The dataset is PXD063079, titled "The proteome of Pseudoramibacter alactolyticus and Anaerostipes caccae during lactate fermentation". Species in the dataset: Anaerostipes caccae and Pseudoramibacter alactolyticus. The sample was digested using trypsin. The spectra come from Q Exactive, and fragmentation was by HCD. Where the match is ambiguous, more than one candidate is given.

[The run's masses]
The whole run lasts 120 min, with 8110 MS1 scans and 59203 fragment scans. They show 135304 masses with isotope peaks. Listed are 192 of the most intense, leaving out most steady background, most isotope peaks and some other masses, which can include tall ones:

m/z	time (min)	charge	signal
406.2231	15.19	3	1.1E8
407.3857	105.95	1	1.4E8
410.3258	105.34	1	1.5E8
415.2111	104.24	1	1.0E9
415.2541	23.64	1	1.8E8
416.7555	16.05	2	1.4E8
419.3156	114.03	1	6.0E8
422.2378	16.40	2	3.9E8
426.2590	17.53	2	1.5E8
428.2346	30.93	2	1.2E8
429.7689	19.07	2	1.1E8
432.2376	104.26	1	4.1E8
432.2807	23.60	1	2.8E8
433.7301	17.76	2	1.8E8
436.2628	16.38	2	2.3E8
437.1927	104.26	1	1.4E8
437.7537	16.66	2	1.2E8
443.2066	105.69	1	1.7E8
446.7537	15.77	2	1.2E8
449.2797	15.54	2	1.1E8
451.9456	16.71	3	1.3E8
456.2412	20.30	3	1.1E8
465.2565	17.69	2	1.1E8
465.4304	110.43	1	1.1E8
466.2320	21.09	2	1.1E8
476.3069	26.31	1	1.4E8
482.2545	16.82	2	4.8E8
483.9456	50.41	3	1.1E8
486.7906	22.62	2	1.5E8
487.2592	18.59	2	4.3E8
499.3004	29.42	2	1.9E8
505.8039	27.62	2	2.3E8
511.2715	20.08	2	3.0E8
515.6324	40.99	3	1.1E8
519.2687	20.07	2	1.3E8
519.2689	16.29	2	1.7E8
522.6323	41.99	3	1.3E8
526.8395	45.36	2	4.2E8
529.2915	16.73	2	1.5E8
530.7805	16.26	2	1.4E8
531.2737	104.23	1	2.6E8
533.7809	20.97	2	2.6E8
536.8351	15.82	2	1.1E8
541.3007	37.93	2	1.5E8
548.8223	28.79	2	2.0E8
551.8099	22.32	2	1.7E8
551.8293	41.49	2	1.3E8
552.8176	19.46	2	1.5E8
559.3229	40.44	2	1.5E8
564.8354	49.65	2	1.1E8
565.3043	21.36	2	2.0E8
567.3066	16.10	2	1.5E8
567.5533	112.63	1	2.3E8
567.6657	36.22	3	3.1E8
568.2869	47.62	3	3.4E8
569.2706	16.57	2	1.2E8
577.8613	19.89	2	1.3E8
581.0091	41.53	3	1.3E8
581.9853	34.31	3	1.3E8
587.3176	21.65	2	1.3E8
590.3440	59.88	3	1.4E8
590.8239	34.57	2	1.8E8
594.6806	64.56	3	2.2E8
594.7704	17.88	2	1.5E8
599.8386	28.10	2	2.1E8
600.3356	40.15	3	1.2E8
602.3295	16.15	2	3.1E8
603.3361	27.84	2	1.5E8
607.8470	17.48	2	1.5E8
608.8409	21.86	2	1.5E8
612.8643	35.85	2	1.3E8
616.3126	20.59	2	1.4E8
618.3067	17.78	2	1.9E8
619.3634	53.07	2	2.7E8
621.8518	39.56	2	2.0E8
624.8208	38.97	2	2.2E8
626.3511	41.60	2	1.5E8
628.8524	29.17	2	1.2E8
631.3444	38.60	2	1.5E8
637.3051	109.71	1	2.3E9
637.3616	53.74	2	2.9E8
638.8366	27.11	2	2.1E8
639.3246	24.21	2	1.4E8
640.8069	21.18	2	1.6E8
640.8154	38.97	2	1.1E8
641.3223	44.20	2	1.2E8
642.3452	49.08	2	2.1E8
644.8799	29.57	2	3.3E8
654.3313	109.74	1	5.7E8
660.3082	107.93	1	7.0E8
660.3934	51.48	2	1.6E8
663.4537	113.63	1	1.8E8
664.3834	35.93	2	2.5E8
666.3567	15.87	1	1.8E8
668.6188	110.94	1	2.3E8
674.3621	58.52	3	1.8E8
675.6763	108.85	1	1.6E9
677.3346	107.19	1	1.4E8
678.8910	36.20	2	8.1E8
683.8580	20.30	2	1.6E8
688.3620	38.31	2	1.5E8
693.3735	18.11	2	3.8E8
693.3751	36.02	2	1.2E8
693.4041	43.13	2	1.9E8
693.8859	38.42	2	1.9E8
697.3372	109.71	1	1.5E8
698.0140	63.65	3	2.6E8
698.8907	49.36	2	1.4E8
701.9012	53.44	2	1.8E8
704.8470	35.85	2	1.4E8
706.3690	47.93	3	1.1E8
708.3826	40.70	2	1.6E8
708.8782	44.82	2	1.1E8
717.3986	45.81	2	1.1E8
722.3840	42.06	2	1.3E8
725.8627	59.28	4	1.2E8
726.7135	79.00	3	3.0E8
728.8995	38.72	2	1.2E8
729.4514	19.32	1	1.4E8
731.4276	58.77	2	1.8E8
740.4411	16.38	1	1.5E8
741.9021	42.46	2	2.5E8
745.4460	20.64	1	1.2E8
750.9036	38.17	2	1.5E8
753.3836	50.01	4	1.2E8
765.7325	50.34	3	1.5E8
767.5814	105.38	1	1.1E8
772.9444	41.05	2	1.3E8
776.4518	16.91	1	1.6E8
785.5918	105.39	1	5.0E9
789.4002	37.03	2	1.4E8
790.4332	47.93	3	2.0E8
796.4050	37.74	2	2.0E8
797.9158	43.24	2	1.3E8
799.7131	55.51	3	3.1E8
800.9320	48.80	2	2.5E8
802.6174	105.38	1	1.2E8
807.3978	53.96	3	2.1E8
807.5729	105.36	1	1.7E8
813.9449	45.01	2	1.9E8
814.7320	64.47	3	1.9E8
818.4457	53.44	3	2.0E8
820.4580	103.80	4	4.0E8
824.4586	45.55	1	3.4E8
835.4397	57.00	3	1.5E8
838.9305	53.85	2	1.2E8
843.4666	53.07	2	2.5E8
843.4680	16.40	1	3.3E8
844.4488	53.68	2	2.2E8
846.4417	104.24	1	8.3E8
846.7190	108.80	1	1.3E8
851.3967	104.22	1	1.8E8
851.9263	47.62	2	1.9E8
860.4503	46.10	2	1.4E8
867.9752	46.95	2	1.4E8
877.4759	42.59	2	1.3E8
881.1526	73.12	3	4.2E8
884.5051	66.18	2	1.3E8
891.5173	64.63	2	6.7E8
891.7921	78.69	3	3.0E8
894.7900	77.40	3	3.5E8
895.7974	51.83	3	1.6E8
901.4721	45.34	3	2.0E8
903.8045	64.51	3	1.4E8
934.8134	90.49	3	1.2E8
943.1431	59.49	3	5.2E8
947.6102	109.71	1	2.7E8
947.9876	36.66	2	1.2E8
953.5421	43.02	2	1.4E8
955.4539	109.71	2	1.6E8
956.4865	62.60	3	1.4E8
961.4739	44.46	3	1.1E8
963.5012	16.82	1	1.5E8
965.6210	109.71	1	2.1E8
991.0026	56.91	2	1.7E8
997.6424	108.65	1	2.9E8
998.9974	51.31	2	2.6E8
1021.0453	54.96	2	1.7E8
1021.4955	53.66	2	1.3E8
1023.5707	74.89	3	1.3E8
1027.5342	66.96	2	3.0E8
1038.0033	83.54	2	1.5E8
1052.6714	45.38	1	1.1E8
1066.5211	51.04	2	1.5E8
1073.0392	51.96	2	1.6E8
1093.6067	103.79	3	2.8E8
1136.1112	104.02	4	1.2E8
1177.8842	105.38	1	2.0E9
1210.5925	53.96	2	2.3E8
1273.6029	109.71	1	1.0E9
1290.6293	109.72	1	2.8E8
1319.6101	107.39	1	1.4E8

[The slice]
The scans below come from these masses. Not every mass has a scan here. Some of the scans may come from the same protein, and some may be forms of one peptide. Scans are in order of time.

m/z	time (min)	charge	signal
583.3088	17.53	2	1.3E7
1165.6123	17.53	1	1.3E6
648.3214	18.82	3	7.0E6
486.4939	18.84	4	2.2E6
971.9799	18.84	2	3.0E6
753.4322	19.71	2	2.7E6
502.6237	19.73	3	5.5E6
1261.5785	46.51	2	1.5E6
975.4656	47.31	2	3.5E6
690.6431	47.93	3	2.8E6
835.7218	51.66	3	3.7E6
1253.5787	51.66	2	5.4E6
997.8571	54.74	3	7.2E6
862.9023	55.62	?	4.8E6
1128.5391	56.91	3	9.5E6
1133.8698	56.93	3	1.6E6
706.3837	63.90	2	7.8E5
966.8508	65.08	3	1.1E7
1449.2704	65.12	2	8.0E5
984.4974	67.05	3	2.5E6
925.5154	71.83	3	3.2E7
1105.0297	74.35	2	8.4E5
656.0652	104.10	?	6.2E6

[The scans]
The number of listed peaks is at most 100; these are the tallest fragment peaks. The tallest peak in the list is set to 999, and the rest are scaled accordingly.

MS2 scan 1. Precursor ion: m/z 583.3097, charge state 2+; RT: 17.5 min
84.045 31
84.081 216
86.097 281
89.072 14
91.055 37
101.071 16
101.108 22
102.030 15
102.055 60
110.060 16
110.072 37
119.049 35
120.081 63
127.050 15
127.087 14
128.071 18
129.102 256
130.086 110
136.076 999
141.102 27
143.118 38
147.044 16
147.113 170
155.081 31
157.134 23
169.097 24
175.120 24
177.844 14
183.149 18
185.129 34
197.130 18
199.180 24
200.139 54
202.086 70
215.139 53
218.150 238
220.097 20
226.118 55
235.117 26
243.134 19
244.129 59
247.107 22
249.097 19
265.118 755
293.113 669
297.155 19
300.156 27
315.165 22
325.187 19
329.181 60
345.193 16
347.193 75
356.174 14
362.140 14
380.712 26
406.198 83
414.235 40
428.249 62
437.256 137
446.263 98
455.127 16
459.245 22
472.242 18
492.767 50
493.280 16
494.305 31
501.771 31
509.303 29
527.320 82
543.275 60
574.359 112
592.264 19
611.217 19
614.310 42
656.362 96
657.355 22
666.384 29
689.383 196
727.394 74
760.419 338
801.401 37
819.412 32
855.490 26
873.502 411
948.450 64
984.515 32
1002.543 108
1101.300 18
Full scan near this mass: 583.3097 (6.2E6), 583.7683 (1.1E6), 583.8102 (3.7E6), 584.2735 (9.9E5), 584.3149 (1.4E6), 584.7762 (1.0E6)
Marked peaks: 84.045 E-H2O immonium, 84.081 K-NH3 immonium, 86.097 L/I immonium, 101.108 K immonium, 102.055 E immonium, 129.102 y1-H2O, 130.086 y1-NH3, 136.076 Y immonium, 147.113 y1, 157.134 internal LA-CO, 185.129 internal LA, 200.139 y2-H2O, 215.139 internal EL-CO, 218.150 y2, 243.134 internal EL, 244.129 internal DK, 265.118 a2, 293.113 b2, 300.156 internal LAD, 315.165 internal ADK, 329.181 y3-H2O, 345.193 y6 2+, 347.193 y3, 380.712 y7 2+, 406.198 b3, 414.235 internal ADKV, 428.249 y4-H2O, 437.256 y8 2+, 446.263 y4, 472.242 internal DKVE, 492.767 y9-H2O 2+, 501.771 y9 2+, 574.359 y5, 592.264 b5, 689.383 y6, 760.419 y7, 801.401 b7-H2O, 819.412 b7, 855.490 y8-H2O, 873.502 y8, 1002.543 y9
Matches:
1. YELADKVEAK 0.99
Source protein: Glyceraldehyde-3-phosphate dehydrogenase (gap, E6MEK7)

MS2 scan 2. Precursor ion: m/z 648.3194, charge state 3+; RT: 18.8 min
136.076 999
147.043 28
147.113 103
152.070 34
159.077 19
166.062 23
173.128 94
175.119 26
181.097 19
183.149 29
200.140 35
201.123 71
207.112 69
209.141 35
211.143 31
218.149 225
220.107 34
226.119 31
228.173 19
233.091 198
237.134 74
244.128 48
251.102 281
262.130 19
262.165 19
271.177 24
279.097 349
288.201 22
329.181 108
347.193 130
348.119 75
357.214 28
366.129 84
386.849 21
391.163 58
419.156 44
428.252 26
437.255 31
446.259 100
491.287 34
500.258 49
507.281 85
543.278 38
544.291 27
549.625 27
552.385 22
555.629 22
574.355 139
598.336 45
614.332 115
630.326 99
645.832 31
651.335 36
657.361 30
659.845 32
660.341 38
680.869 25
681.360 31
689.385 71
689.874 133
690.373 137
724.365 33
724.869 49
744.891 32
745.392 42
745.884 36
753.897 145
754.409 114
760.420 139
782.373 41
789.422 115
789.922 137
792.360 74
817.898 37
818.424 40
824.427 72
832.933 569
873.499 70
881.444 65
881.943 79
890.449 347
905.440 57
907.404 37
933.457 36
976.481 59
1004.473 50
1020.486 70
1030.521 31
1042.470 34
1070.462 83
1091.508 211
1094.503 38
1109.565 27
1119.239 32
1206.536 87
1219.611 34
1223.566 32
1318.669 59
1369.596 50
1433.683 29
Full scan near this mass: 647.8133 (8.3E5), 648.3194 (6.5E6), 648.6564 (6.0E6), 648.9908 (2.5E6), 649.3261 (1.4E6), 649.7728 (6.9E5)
Compared with scan 1, the neutral mass is about 777.33 Da heavier. Shared peaks include that scan's y2, y3, y4, y5, y6, y7, y8 and y8 2+. Moved by the same mass, divided by the ion's charge: that scan's b2 to 1070.462 (b9 here), b5 to 1369.596 (b12 here), y9 2+ to 890.449 (y16 2+ here).
Marked peaks: 136.076 Y immonium, 147.113 y1, 159.077 internal SA, 200.140 y2-H2O, 201.123 y2-NH3, 218.149 y2, 244.128 internal DK, 251.102 a2, 279.097 b2, 329.181 y3-H2O, 347.193 y3, 348.119 b3-H2O, 357.214 internal KVE, 366.129 b3, 419.156 b4-H2O, 428.252 y4-H2O, 437.255 y8 2+, 446.259 y4, 555.629 y15 3+, 574.355 y5, 680.869 y12-H2O 2+, 681.360 y12-NH3 2+, 689.385 y6, 689.874 y12 2+, 690.373 y12 2+ 13C, 744.891 y13-H2O 2+, 745.392 y13-NH3 2+, 753.897 y13 2+, 760.420 y7, 789.422 y14 2+, 789.922 y14 2+ 13C, 824.427 y15-NH3 2+, 832.933 y15 2+, 873.499 y8, 881.444 y16-H2O 2+, 881.943 y16-NH3 2+, 890.449 y16 2+, 1070.462 b9, 1369.596 b12
Matches:
1. YDSAQGRYELADKVEAK 0.99
Source protein: Glyceraldehyde-3-phosphate dehydrogenase (gap, E6MEK7)

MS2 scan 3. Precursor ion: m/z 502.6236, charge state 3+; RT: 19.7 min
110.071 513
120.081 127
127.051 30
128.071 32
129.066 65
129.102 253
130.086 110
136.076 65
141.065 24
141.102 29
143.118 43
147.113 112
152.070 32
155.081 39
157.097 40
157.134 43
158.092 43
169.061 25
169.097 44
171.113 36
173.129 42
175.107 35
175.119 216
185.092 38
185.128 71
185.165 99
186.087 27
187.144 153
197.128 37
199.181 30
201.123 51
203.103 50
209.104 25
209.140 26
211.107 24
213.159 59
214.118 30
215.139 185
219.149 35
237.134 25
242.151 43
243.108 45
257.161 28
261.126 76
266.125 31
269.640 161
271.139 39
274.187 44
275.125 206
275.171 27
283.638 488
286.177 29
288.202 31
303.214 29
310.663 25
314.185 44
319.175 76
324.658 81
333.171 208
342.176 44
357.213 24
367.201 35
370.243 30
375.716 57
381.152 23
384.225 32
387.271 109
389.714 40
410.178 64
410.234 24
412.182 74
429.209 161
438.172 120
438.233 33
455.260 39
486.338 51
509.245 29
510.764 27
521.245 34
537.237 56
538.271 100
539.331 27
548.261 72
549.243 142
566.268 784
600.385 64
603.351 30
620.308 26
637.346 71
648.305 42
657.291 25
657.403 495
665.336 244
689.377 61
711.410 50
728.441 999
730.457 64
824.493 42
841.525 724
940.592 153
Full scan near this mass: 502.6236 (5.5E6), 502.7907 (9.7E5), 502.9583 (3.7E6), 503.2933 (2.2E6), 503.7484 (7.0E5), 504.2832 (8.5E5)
Marked peaks: 110.071 H immonium, 129.066 internal GA, 157.134 internal IA-CO, 158.092 y1-NH3, 169.097 b2-NH3, 175.119 y1, 185.128 internal IA, 185.165 internal VI-CO, 209.104 internal AH, 209.140 internal HV-CO, 213.159 internal VI, 214.118 internal NV, 237.134 internal HV, 242.151 internal IAG, 243.108 internal AGN, 257.161 y2-NH3, 266.125 internal GAH, 271.139 internal GNV, 274.187 y2, 275.125 b6-NH3 2+, 283.638 b6 2+, 324.658 b7-NH3 2+, 333.171 b7 2+, 342.176 internal AGNV, 370.243 y3-NH3, 381.152 internal DGAH, 384.225 internal GNVL, 387.271 y3, 389.714 b8 2+, 412.182 b5-NH3, 429.209 b5, 486.338 y4, 510.764 b11 2+, 538.271 a6, 539.331 y10 2+, 548.261 b6-H2O, 549.243 b6-NH3, 566.268 b6, 600.385 y5, 648.305 b7-NH3, 657.403 y6, 665.336 b7, 689.377 y14 2+, 711.410 y7-NH3, 728.441 y7, 824.493 y8-NH3, 841.525 y8, 940.592 y9
Matches:
1. KGDGAHVIAGNVLVR 0.99
Source protein: Large ribosomal subunit protein bL27 (rpmA, E6MF18)

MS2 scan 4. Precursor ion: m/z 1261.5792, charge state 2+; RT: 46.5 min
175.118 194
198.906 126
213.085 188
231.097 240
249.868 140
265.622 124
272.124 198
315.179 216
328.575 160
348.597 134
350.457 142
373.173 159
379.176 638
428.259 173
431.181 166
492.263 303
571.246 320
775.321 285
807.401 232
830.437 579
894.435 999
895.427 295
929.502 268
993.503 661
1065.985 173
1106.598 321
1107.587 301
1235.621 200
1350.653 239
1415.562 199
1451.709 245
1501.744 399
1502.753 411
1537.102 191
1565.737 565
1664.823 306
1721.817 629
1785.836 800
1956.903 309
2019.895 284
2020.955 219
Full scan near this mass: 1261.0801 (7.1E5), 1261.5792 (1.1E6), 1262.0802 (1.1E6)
Marked peaks: 175.118 y1, 213.085 internal ET-H2O, 231.097 internal ET, 272.124 b3, 315.179 y3-CH4SO, 373.173 b4, 379.176 y3, 428.259 y4-CH4SO, 431.181 internal AETE, 492.263 y4, 571.246 b6-H2O, 775.321 b8-H2O, 807.401 y7, 830.437 y8-CH4SO, 894.435 y8, 929.502 y9-CH4SO, 993.503 y9, 1065.985 y19-H2O 2+, 1106.598 y10, 1235.621 y11, 1350.653 y12, 1415.562 b13, 1451.709 y13, 1501.744 y14-CH4SO, 1502.753 y14-CH4SO 13C, 1565.737 y14, 1785.836 y16
Matches:
1. AAETESFGYNTDEIVSSDIIGM(ox)R with an M+1 precursor 0.99
Source protein: Glyceraldehyde-3-phosphate dehydrogenase (gap, E6MEK7)

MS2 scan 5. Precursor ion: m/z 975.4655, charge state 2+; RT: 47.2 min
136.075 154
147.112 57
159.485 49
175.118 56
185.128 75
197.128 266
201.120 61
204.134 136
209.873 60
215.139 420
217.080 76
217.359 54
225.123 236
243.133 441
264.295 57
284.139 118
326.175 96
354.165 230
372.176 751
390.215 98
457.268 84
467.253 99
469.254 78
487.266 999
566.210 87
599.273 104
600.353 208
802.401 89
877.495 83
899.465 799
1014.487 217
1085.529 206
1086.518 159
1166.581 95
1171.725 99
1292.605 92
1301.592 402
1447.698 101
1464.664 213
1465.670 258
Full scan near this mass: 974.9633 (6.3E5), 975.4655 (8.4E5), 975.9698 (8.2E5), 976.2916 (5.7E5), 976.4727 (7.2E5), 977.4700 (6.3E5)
Marked peaks: 136.075 Y immonium, 147.112 y1, 204.134 y2, 215.139 a2, 217.080 internal SE, 225.123 b2-H2O, 243.133 b2, 284.139 internal PW, 354.165 b3-H2O, 372.176 b3, 390.215 y3, 467.253 b4-H2O, 469.254 y4-H2O, 487.266 y4, 599.273 y11-NH3 2+, 600.353 y5, 802.401 y7, 899.465 y8, 1014.487 y9, 1085.529 y10, 1301.592 y12, 1464.664 y13, 1465.670 y13 13C
Matches:
1. EIEIYSEADPSDLPWGK with an M+1 precursor 0.99
Source protein: Glyceraldehyde-3-phosphate dehydrogenase (gap, E6MEK7)

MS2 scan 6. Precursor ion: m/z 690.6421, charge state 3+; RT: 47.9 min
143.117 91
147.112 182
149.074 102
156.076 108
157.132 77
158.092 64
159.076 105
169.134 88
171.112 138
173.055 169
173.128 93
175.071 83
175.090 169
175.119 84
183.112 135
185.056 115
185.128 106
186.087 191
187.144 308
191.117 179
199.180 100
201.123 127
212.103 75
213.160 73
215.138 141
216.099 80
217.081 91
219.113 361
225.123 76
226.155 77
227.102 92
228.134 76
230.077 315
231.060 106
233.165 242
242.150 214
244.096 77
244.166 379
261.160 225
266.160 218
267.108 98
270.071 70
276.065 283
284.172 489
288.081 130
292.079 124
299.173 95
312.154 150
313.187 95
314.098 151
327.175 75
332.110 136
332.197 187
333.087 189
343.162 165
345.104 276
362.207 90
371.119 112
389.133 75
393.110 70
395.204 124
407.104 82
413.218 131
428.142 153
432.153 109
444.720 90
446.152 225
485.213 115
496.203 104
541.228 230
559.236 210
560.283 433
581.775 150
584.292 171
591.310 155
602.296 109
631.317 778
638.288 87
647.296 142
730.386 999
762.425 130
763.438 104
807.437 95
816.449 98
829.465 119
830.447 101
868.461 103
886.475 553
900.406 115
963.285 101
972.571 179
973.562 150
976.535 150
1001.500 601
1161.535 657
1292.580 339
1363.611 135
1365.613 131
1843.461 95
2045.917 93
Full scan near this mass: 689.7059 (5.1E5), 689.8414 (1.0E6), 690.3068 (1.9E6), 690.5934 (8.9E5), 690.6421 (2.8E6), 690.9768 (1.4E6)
Marked peaks: 143.117 internal VA-CO, 147.112 y1, 171.112 internal VA, 173.055 internal GD, 187.144 internal TL-CO, 191.117 internal FA-CO, 215.138 internal TL, 217.081 internal DT, 219.113 internal FA, 230.077 b3, 231.060 internal DD, 233.165 internal LF-CO, 261.160 internal LF, 266.160 y2-H2O, 267.108 internal EH, 276.065 internal C(cam)D, 284.172 y2, 288.081 internal GDD, 292.079 internal MC(cam), 314.098 internal DDT-H2O, 332.110 internal DDT, 332.197 internal LFA, 333.087 internal C(cam)DG, 345.104 b4, 362.207 internal TLF, 389.133 internal GDDT, 395.204 y3-H2O, 407.104 internal MC(cam)D, 413.218 y3, 428.142 b5-H2O, 432.153 internal C(cam)DGV, 446.152 b5, 485.213 internal AFEH, 541.228 b6-H2O, 559.236 b6, 560.283 y4, 631.317 y5, 638.288 y11-NH3 2+, 730.386 y6, 829.465 y7, 868.461 y8-H2O, 886.475 y8, 1001.500 y9, 1161.535 y10, 1292.580 y11, 1363.611 y12
Matches:
1. GGDDTLFAMC(cam)DGVVAFEHK with an M+1 precursor 0.99
Source protein: Large ribosomal subunit protein bL27 (rpmA, E6MF18)

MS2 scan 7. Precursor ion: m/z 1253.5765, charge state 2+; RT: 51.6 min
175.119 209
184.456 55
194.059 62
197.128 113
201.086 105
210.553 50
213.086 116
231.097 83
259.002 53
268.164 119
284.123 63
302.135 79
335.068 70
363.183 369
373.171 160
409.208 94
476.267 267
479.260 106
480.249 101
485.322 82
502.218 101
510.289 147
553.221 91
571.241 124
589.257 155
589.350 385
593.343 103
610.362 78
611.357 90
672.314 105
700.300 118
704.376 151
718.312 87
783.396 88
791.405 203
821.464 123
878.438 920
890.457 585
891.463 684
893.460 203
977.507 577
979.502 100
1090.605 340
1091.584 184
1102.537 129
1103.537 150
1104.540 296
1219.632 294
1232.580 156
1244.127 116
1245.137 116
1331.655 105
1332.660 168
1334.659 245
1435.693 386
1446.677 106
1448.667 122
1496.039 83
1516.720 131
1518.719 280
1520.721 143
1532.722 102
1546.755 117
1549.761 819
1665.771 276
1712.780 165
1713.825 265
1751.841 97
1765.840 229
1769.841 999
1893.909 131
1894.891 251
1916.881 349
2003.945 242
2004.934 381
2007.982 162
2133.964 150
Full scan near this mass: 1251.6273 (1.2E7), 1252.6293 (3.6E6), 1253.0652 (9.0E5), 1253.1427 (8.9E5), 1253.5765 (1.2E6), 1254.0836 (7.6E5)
Marked peaks: 175.119 y1, 201.086 internal AE, 213.086 internal ET-H2O, 231.097 internal ET, 284.123 internal AET-H2O, 302.135 internal AET, 363.183 y3, 373.171 b4, 476.267 y4, 502.218 b5, 571.241 b6-H2O, 589.257 b6, 589.350 y5, 704.376 y6, 718.312 b7-H2O, 791.405 y7, 878.438 y8, 977.507 y9, 1090.605 y10, 1219.632 y11, 1334.659 y12, 1435.693 y13, 1532.722 y14-NH3, 1549.761 y14, 1751.841 y16-H2O, 1769.841 y16, 1916.881 y17, 2003.945 y18, 2004.934 y18 13C
Matches:
1. AAETESFGYNTDEIVSSDIIGMR with an M+1 precursor 0.99
Source protein: Glyceraldehyde-3-phosphate dehydrogenase (gap, E6MEK7)

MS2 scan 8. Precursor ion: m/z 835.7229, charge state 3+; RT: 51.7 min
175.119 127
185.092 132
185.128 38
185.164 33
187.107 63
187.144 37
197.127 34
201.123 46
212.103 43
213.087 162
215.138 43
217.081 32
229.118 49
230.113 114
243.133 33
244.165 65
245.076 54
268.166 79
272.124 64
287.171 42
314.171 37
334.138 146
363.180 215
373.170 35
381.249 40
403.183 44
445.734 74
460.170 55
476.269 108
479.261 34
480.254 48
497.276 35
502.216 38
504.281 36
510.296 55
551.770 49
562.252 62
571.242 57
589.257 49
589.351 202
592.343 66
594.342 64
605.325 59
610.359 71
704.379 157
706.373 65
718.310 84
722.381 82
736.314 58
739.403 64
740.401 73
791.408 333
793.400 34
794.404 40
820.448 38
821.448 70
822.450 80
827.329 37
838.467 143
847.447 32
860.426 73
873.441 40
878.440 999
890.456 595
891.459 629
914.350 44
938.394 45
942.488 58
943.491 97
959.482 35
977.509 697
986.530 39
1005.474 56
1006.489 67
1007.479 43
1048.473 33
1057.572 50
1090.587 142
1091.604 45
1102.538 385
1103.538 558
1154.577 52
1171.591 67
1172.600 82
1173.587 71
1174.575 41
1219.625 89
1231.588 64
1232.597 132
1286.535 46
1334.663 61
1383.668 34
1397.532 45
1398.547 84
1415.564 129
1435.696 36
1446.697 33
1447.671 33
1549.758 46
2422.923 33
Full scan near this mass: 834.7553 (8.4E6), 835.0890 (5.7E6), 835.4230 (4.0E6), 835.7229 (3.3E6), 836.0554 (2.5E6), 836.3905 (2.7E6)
Marked peaks: 175.119 y1, 272.124 b3, 363.180 y3, 373.170 b4, 403.183 internal SSDI, 460.170 internal NTDE, 476.269 y4, 480.254 y9-H2O 2+, 502.216 b5, 571.242 b6-H2O, 589.257 b6, 589.351 y5, 704.379 y6, 718.310 b7-H2O, 736.314 b7, 791.408 y7, 860.426 y8-H2O, 878.440 y8, 938.394 b9-H2O, 959.482 y9-H2O, 977.509 y9, 1090.587 y10, 1219.625 y11, 1286.535 b12, 1334.663 y12, 1397.532 b13-H2O, 1398.547 b13-NH3, 1415.564 b13, 1435.696 y13, 1549.758 y14
Matches:
1. AAETESFGYNTDEIVSSDIIGMR 0.99
Source protein: Glyceraldehyde-3-phosphate dehydrogenase (gap, E6MEK7)

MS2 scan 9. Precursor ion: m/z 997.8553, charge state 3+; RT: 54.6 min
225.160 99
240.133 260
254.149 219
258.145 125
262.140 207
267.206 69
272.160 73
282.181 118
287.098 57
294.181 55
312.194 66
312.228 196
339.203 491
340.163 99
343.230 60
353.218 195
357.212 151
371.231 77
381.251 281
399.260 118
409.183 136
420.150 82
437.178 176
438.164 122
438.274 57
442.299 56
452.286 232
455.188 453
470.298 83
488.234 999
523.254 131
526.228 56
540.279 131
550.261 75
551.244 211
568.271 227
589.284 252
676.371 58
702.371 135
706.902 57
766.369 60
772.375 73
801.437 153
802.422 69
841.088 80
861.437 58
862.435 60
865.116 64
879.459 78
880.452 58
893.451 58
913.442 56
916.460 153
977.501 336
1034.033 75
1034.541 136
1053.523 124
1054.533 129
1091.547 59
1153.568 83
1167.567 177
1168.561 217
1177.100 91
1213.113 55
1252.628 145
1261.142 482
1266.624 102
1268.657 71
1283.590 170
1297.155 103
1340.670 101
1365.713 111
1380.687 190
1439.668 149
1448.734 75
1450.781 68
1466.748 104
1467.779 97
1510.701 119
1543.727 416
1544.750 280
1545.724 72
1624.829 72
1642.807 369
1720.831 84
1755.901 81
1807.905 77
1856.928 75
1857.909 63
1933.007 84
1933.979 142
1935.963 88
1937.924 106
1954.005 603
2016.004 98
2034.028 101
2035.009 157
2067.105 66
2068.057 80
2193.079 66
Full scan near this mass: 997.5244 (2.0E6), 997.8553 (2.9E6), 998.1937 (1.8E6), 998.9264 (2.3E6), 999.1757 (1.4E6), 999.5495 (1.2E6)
Marked peaks: 240.133 internal APA, 254.149 internal ISA-H2O, 262.140 y2, 272.160 internal ISA, 287.098 internal GND, 294.181 internal LPT-H2O, 312.194 internal LPT, 312.228 b3, 340.163 internal PAGN, 371.231 internal VISA, 381.251 b4-H2O, 399.260 b4, 442.299 a5, 452.286 b5-H2O, 455.188 internal PAGND, 470.298 b5, 488.234 y4, 568.271 internal PAGNDL, 589.284 y5, 702.371 y6, 772.375 y13 2+, 801.437 y7, 916.460 y8, 977.501 y17 2+, 1034.033 y18 2+, 1034.541 y18 2+ 13C, 1053.523 y9, 1054.533 y9 13C, 1091.547 y19 2+, 1167.567 y10, 1168.561 y21-NH3 2+, 1177.100 y21 2+, 1252.628 y23-NH3 2+, 1261.142 y23 2+, 1266.624 y11, 1380.687 y12, 1543.727 y13, 1624.829 y14-H2O, 1642.807 y14, 1755.901 y15, 1856.928 y16, 1935.963 y17-H2O, 1954.005 y17, 2067.105 y18
Matches:
1. VVISAPAGNDLPTIVYNVNHDVLTPEDK with an M+1 precursor 0.90
Source protein: Glyceraldehyde-3-phosphate dehydrogenase (gap, E6MEK7)

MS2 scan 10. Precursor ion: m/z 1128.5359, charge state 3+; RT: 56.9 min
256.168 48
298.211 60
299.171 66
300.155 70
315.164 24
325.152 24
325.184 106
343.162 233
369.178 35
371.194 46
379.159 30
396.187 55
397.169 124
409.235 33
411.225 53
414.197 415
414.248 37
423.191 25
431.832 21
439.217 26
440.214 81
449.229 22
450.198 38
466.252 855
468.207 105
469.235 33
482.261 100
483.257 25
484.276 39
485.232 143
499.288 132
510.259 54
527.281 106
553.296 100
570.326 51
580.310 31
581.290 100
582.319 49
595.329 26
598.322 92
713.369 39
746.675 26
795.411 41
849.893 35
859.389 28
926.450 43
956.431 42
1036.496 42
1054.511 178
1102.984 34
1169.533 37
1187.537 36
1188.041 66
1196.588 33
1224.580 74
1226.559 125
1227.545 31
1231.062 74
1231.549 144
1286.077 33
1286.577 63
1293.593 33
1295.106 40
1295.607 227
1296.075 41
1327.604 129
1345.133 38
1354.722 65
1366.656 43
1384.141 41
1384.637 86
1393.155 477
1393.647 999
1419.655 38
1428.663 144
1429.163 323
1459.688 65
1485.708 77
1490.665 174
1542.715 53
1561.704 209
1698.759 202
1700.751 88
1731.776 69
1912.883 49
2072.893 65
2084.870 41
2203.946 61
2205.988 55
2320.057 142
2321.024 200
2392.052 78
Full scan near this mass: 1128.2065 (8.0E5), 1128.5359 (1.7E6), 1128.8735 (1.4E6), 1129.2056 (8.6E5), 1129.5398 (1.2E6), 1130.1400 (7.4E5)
Marked peaks: 299.171 b3, 300.155 internal DLA, 315.164 internal VQS, 325.184 internal PVQ, 343.162 internal LND, 396.187 b4-H2O, 397.169 b4-NH3, 409.235 y3, 414.197 b4, 449.229 y4-NH3, 466.252 y4, 499.288 a5, 510.259 b5-NH3, 527.281 b5, 570.326 a6, 580.310 b6-H2O, 598.322 b6, 795.411 y7, 849.893 y15 2+, 926.450 y8, 1036.496 y9-H2O, 1054.511 y9, 1169.533 y10, 1187.537 y21 2+, 1188.041 y21 2+ 13C, 1226.559 y11, 1231.062 y22 2+, 1286.077 b24-NH3 2+, 1286.577 y23-NH3 2+, 1327.604 y12, 1345.133 b25 2+, 1384.141 y25-H2O 2+, 1384.637 y25-NH3 2+, 1393.155 y25 2+, 1393.647 y25 2+ 13C, 1419.655 y26-H2O 2+, 1428.663 y26 2+, 1429.163 y26 2+ 13C, 1490.665 y13, 1542.715 y28 2+, 1561.704 y14, 1698.759 y15, 1912.883 y17, 2203.946 y19
Matches:
1. ALNDLAPVQSGIMC(cam)TIHAYTGDQMTLDGPHR with an M+1 precursor 0.80
2. ALNDLAPVQ(deam)SGIMC(cam)TIHAYTGDQMTLDGPHR 0.05
A deamidated peptide is hard to tell from a heavier isotope of the unmodified one.
Source protein: Glyceraldehyde-3-phosphate dehydrogenase (gap, E6MEK7)

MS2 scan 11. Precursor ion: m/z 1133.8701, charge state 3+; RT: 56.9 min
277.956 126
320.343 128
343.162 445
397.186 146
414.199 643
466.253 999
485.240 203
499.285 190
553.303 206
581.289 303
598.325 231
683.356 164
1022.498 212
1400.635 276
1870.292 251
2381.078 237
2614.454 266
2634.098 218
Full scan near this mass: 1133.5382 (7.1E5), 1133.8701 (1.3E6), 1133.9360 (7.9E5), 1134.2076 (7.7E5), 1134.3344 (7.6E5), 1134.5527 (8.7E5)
Marked peaks: 343.162 internal LND, 414.199 b4, 466.253 y4, 581.289 y5, 598.325 b6, 1400.635 b26-H2O 2+
Matches:
1. ALNDLAPVQSGIMC(cam)TIHAYTGDQM(ox)TLDGPHR with an M+1 precursor 0.25
2. ALNDLAPVQSGIM(ox)C(cam)TIHAYTGDQMTLDGPHR with an M+1 precursor 0.25
The doubt is over which residue is modified.
Source protein: Glyceraldehyde-3-phosphate dehydrogenase (gap, E6MEK7), if the peptide is right

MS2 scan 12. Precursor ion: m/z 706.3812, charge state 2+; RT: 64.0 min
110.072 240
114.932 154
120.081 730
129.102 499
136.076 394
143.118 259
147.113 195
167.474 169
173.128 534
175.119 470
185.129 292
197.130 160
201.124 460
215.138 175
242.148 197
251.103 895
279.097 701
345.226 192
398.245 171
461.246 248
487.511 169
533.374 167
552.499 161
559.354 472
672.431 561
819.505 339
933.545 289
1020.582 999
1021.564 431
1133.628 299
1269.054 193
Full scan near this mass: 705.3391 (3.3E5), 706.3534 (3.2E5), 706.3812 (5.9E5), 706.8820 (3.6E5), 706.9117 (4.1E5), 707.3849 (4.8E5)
Marked peaks: 120.081 F immonium, 136.076 Y immonium, 173.128 internal LS-CO, 175.119 y1, 197.130 internal LT-H2O, 201.124 internal LS, 215.138 internal LT, 251.103 a2, 279.097 b2, 345.226 y3, 559.354 y5, 672.431 y6, 819.505 y7, 933.545 y8, 1020.582 y9
Matches:
1. DYLSNFLTLGIR 0.99
Source protein: Uncharacterized protein (HMP0721_0518, E6MET5)

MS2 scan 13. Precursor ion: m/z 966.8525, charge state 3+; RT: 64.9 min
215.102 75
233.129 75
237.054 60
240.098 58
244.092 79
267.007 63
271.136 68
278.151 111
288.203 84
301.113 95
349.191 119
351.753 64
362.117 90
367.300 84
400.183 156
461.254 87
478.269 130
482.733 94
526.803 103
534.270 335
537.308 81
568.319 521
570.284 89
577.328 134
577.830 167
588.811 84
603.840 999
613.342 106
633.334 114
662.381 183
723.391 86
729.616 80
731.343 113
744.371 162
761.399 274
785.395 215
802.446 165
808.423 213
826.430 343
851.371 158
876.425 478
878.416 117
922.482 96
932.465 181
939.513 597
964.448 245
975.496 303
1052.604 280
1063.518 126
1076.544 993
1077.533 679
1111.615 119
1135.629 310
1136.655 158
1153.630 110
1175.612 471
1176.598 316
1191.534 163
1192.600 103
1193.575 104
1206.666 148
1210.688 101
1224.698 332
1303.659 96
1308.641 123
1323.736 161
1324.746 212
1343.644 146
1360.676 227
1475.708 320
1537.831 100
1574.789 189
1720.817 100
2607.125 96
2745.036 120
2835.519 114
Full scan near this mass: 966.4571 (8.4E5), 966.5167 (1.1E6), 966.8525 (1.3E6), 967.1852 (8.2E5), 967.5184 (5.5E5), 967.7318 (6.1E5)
Marked peaks: 215.102 internal VD, 244.092 internal DQ, 278.151 y2, 301.113 internal DGQ, 349.191 y3, 400.183 internal VDGQ, 534.270 y5, 537.308 b6, 633.334 y6, 744.371 y7-NH3, 761.399 y7, 808.423 b9-H2O, 826.430 b9, 876.425 y8, 939.513 b10, 975.496 y9, 1052.604 b11, 1076.544 y10, 1135.629 b12-H2O, 1153.630 b12, 1175.612 y11, 1206.666 b13-H2O, 1224.698 b13, 1303.659 y12, 1323.736 b14, 1324.746 b14 13C, 1343.644 y13-NH3, 1360.676 y13, 1475.708 y14, 1537.831 b16, 1574.789 y15
Matches:
1. IPTPAGSTTILTAVVDGQVTVDQVNAAMK with an M+1 precursor 0.99
Source protein: Glyceraldehyde-3-phosphate dehydrogenase (gap, E6MEK7)

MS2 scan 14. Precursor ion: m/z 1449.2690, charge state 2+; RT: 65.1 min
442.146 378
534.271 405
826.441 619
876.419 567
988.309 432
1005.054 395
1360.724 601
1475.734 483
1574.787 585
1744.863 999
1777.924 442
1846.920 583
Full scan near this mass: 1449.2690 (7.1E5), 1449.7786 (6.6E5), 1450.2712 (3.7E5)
Marked peaks: 534.271 y5, 826.441 b9, 876.419 y8, 1475.734 y14, 1574.787 y15, 1744.863 y17
Matches:
1. IPTPAGSTTILTAVVDGQVTVDQVNAAMK 0.60
Source protein: Glyceraldehyde-3-phosphate dehydrogenase (gap, E6MEK7), if the peptide is right

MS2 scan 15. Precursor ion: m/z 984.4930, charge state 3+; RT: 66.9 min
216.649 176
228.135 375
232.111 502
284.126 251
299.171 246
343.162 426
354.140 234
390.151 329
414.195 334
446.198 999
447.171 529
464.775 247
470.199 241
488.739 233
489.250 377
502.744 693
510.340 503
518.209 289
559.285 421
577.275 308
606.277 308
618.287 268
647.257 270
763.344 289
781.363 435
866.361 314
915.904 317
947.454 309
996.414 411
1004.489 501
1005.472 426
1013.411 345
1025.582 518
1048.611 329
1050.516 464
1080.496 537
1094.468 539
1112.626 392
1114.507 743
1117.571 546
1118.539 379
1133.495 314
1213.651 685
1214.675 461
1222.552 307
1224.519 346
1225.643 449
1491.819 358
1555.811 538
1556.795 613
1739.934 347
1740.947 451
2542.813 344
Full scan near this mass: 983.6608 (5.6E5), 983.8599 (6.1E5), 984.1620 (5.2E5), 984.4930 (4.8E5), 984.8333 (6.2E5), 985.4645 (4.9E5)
Marked peaks: 232.111 a2, 299.171 internal AIN, 343.162 internal IND, 390.151 b3-NH3, 414.195 internal AIND, 447.171 b4-NH3, 464.775 y8 2+, 510.340 y4, 518.209 b5-NH3, 647.257 b6-NH3, 866.361 b8-H2O, 1013.411 b9, 1025.582 y9, 1048.611 y10-CH4SO, 1094.468 b10-H2O, 1112.626 y10, 1213.651 y11, 1491.819 y14-CH4SO, 1555.811 y14, 1739.934 y16, 1740.947 y16 13C
Matches:
1. QMFGAEGYEVVAINDLTSPSM(ox)LAHLLK with an M+1 precursor 0.75
2. QMFGAEGYEVVAIN(deam)DLTSPSM(ox)LAHLLK 0.10
A deamidated peptide is hard to tell from a heavier isotope of the unmodified one.
Source protein: Glyceraldehyde-3-phosphate dehydrogenase (gap, E6MEK7)

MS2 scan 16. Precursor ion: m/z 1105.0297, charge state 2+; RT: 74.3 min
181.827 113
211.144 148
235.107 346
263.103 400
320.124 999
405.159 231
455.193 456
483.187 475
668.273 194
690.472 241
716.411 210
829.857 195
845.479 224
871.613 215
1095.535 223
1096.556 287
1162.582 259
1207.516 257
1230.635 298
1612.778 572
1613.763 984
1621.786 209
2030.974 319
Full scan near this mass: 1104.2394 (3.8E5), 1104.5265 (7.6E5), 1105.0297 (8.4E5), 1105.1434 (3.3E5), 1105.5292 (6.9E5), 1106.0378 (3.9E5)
Marked peaks: 211.144 internal IP, 235.107 a2, 263.103 b2, 320.124 b3, 405.159 internal PFC(cam), 455.193 a4, 483.187 b4, 716.411 y6, 1095.535 y9, 1612.778 y13
Matches:
1. DFGYIPFC(cam)LYSEWAAIQK with an M+1 precursor 0.90
Source protein: Uncharacterized protein (HMP0721_0518, E6MET5)

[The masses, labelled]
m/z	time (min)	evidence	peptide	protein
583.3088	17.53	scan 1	YELADKVEAK	gap
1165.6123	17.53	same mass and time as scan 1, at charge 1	YELADKVEAK	gap
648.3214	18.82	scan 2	YDSAQGRYELADKVEAK	gap
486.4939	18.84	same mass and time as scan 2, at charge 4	YDSAQGRYELADKVEAK	gap
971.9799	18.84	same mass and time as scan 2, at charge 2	YDSAQGRYELADKVEAK	gap
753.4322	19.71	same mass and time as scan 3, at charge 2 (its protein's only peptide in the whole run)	KGDGAHVIAGNVLVR	rpmA (rests on one peptide)
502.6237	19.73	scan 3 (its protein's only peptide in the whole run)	KGDGAHVIAGNVLVR	rpmA (rests on one peptide)
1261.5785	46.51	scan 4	AAETESFGYNTDEIVSSDIIGM(ox)R with an M+1 precursor	gap
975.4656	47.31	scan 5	EIEIYSEADPSDLPWGK with an M+1 precursor	gap
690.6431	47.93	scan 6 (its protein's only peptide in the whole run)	GGDDTLFAMC(cam)DGVVAFEHK with an M+1 precursor	rpmA (rests on one peptide)
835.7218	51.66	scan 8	AAETESFGYNTDEIVSSDIIGMR	gap
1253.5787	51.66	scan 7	AAETESFGYNTDEIVSSDIIGMR with an M+1 precursor	gap
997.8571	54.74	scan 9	VVISAPAGNDLPTIVYNVNHDVLTPEDK with an M+1 precursor	gap
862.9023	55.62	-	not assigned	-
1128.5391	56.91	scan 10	ALNDLAPVQSGIMC(cam)TIHAYTGDQMTLDGPHR with an M+1 precursor (uncertain)	gap
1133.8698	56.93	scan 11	ALNDLAPVQSGIMC(cam)TIHAYTGDQM(ox)TLDGPHR with an M+1 precursor (only a guess)	gap, if the peptide is right
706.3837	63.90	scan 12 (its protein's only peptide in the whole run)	DYLSNFLTLGIR	Uncharacterized protein (E6MET5) (rests on one peptide)
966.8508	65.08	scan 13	IPTPAGSTTILTAVVDGQVTVDQVNAAMK with an M+1 precursor	gap
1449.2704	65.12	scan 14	IPTPAGSTTILTAVVDGQVTVDQVNAAMK (uncertain)	gap, if the peptide is right
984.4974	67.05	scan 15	QMFGAEGYEVVAINDLTSPSM(ox)LAHLLK with an M+1 precursor (uncertain)	gap
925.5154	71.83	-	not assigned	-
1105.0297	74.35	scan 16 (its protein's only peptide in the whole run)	DFGYIPFC(cam)LYSEWAAIQK with an M+1 precursor	Uncharacterized protein (E6MET5) (rests on one peptide)
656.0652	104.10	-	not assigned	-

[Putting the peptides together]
- Scans 1, 2, 4, 5, 7, 8, 9, 10, 13 and 15: 8 peptides of Glyceraldehyde-3-phosphate dehydrogenase (gap, E6MEK7). These scans cover residues 20-63, 73-89, 119-146, 164-194 and 237-288 of its 337 residues. Scans 11 and 14 may belong here too.
- Scans 3 and 6: 2 peptides of Large ribosomal subunit protein bL27 (rpmA, E6MF18). These scans cover residues 33-47 and 62-80 of its 96 residues.
- Scans 12 and 16: 2 peptides of Uncharacterized protein (HMP0721_0518, E6MET5). These scans cover residues 326-337 and 491-508 of its 816 residues.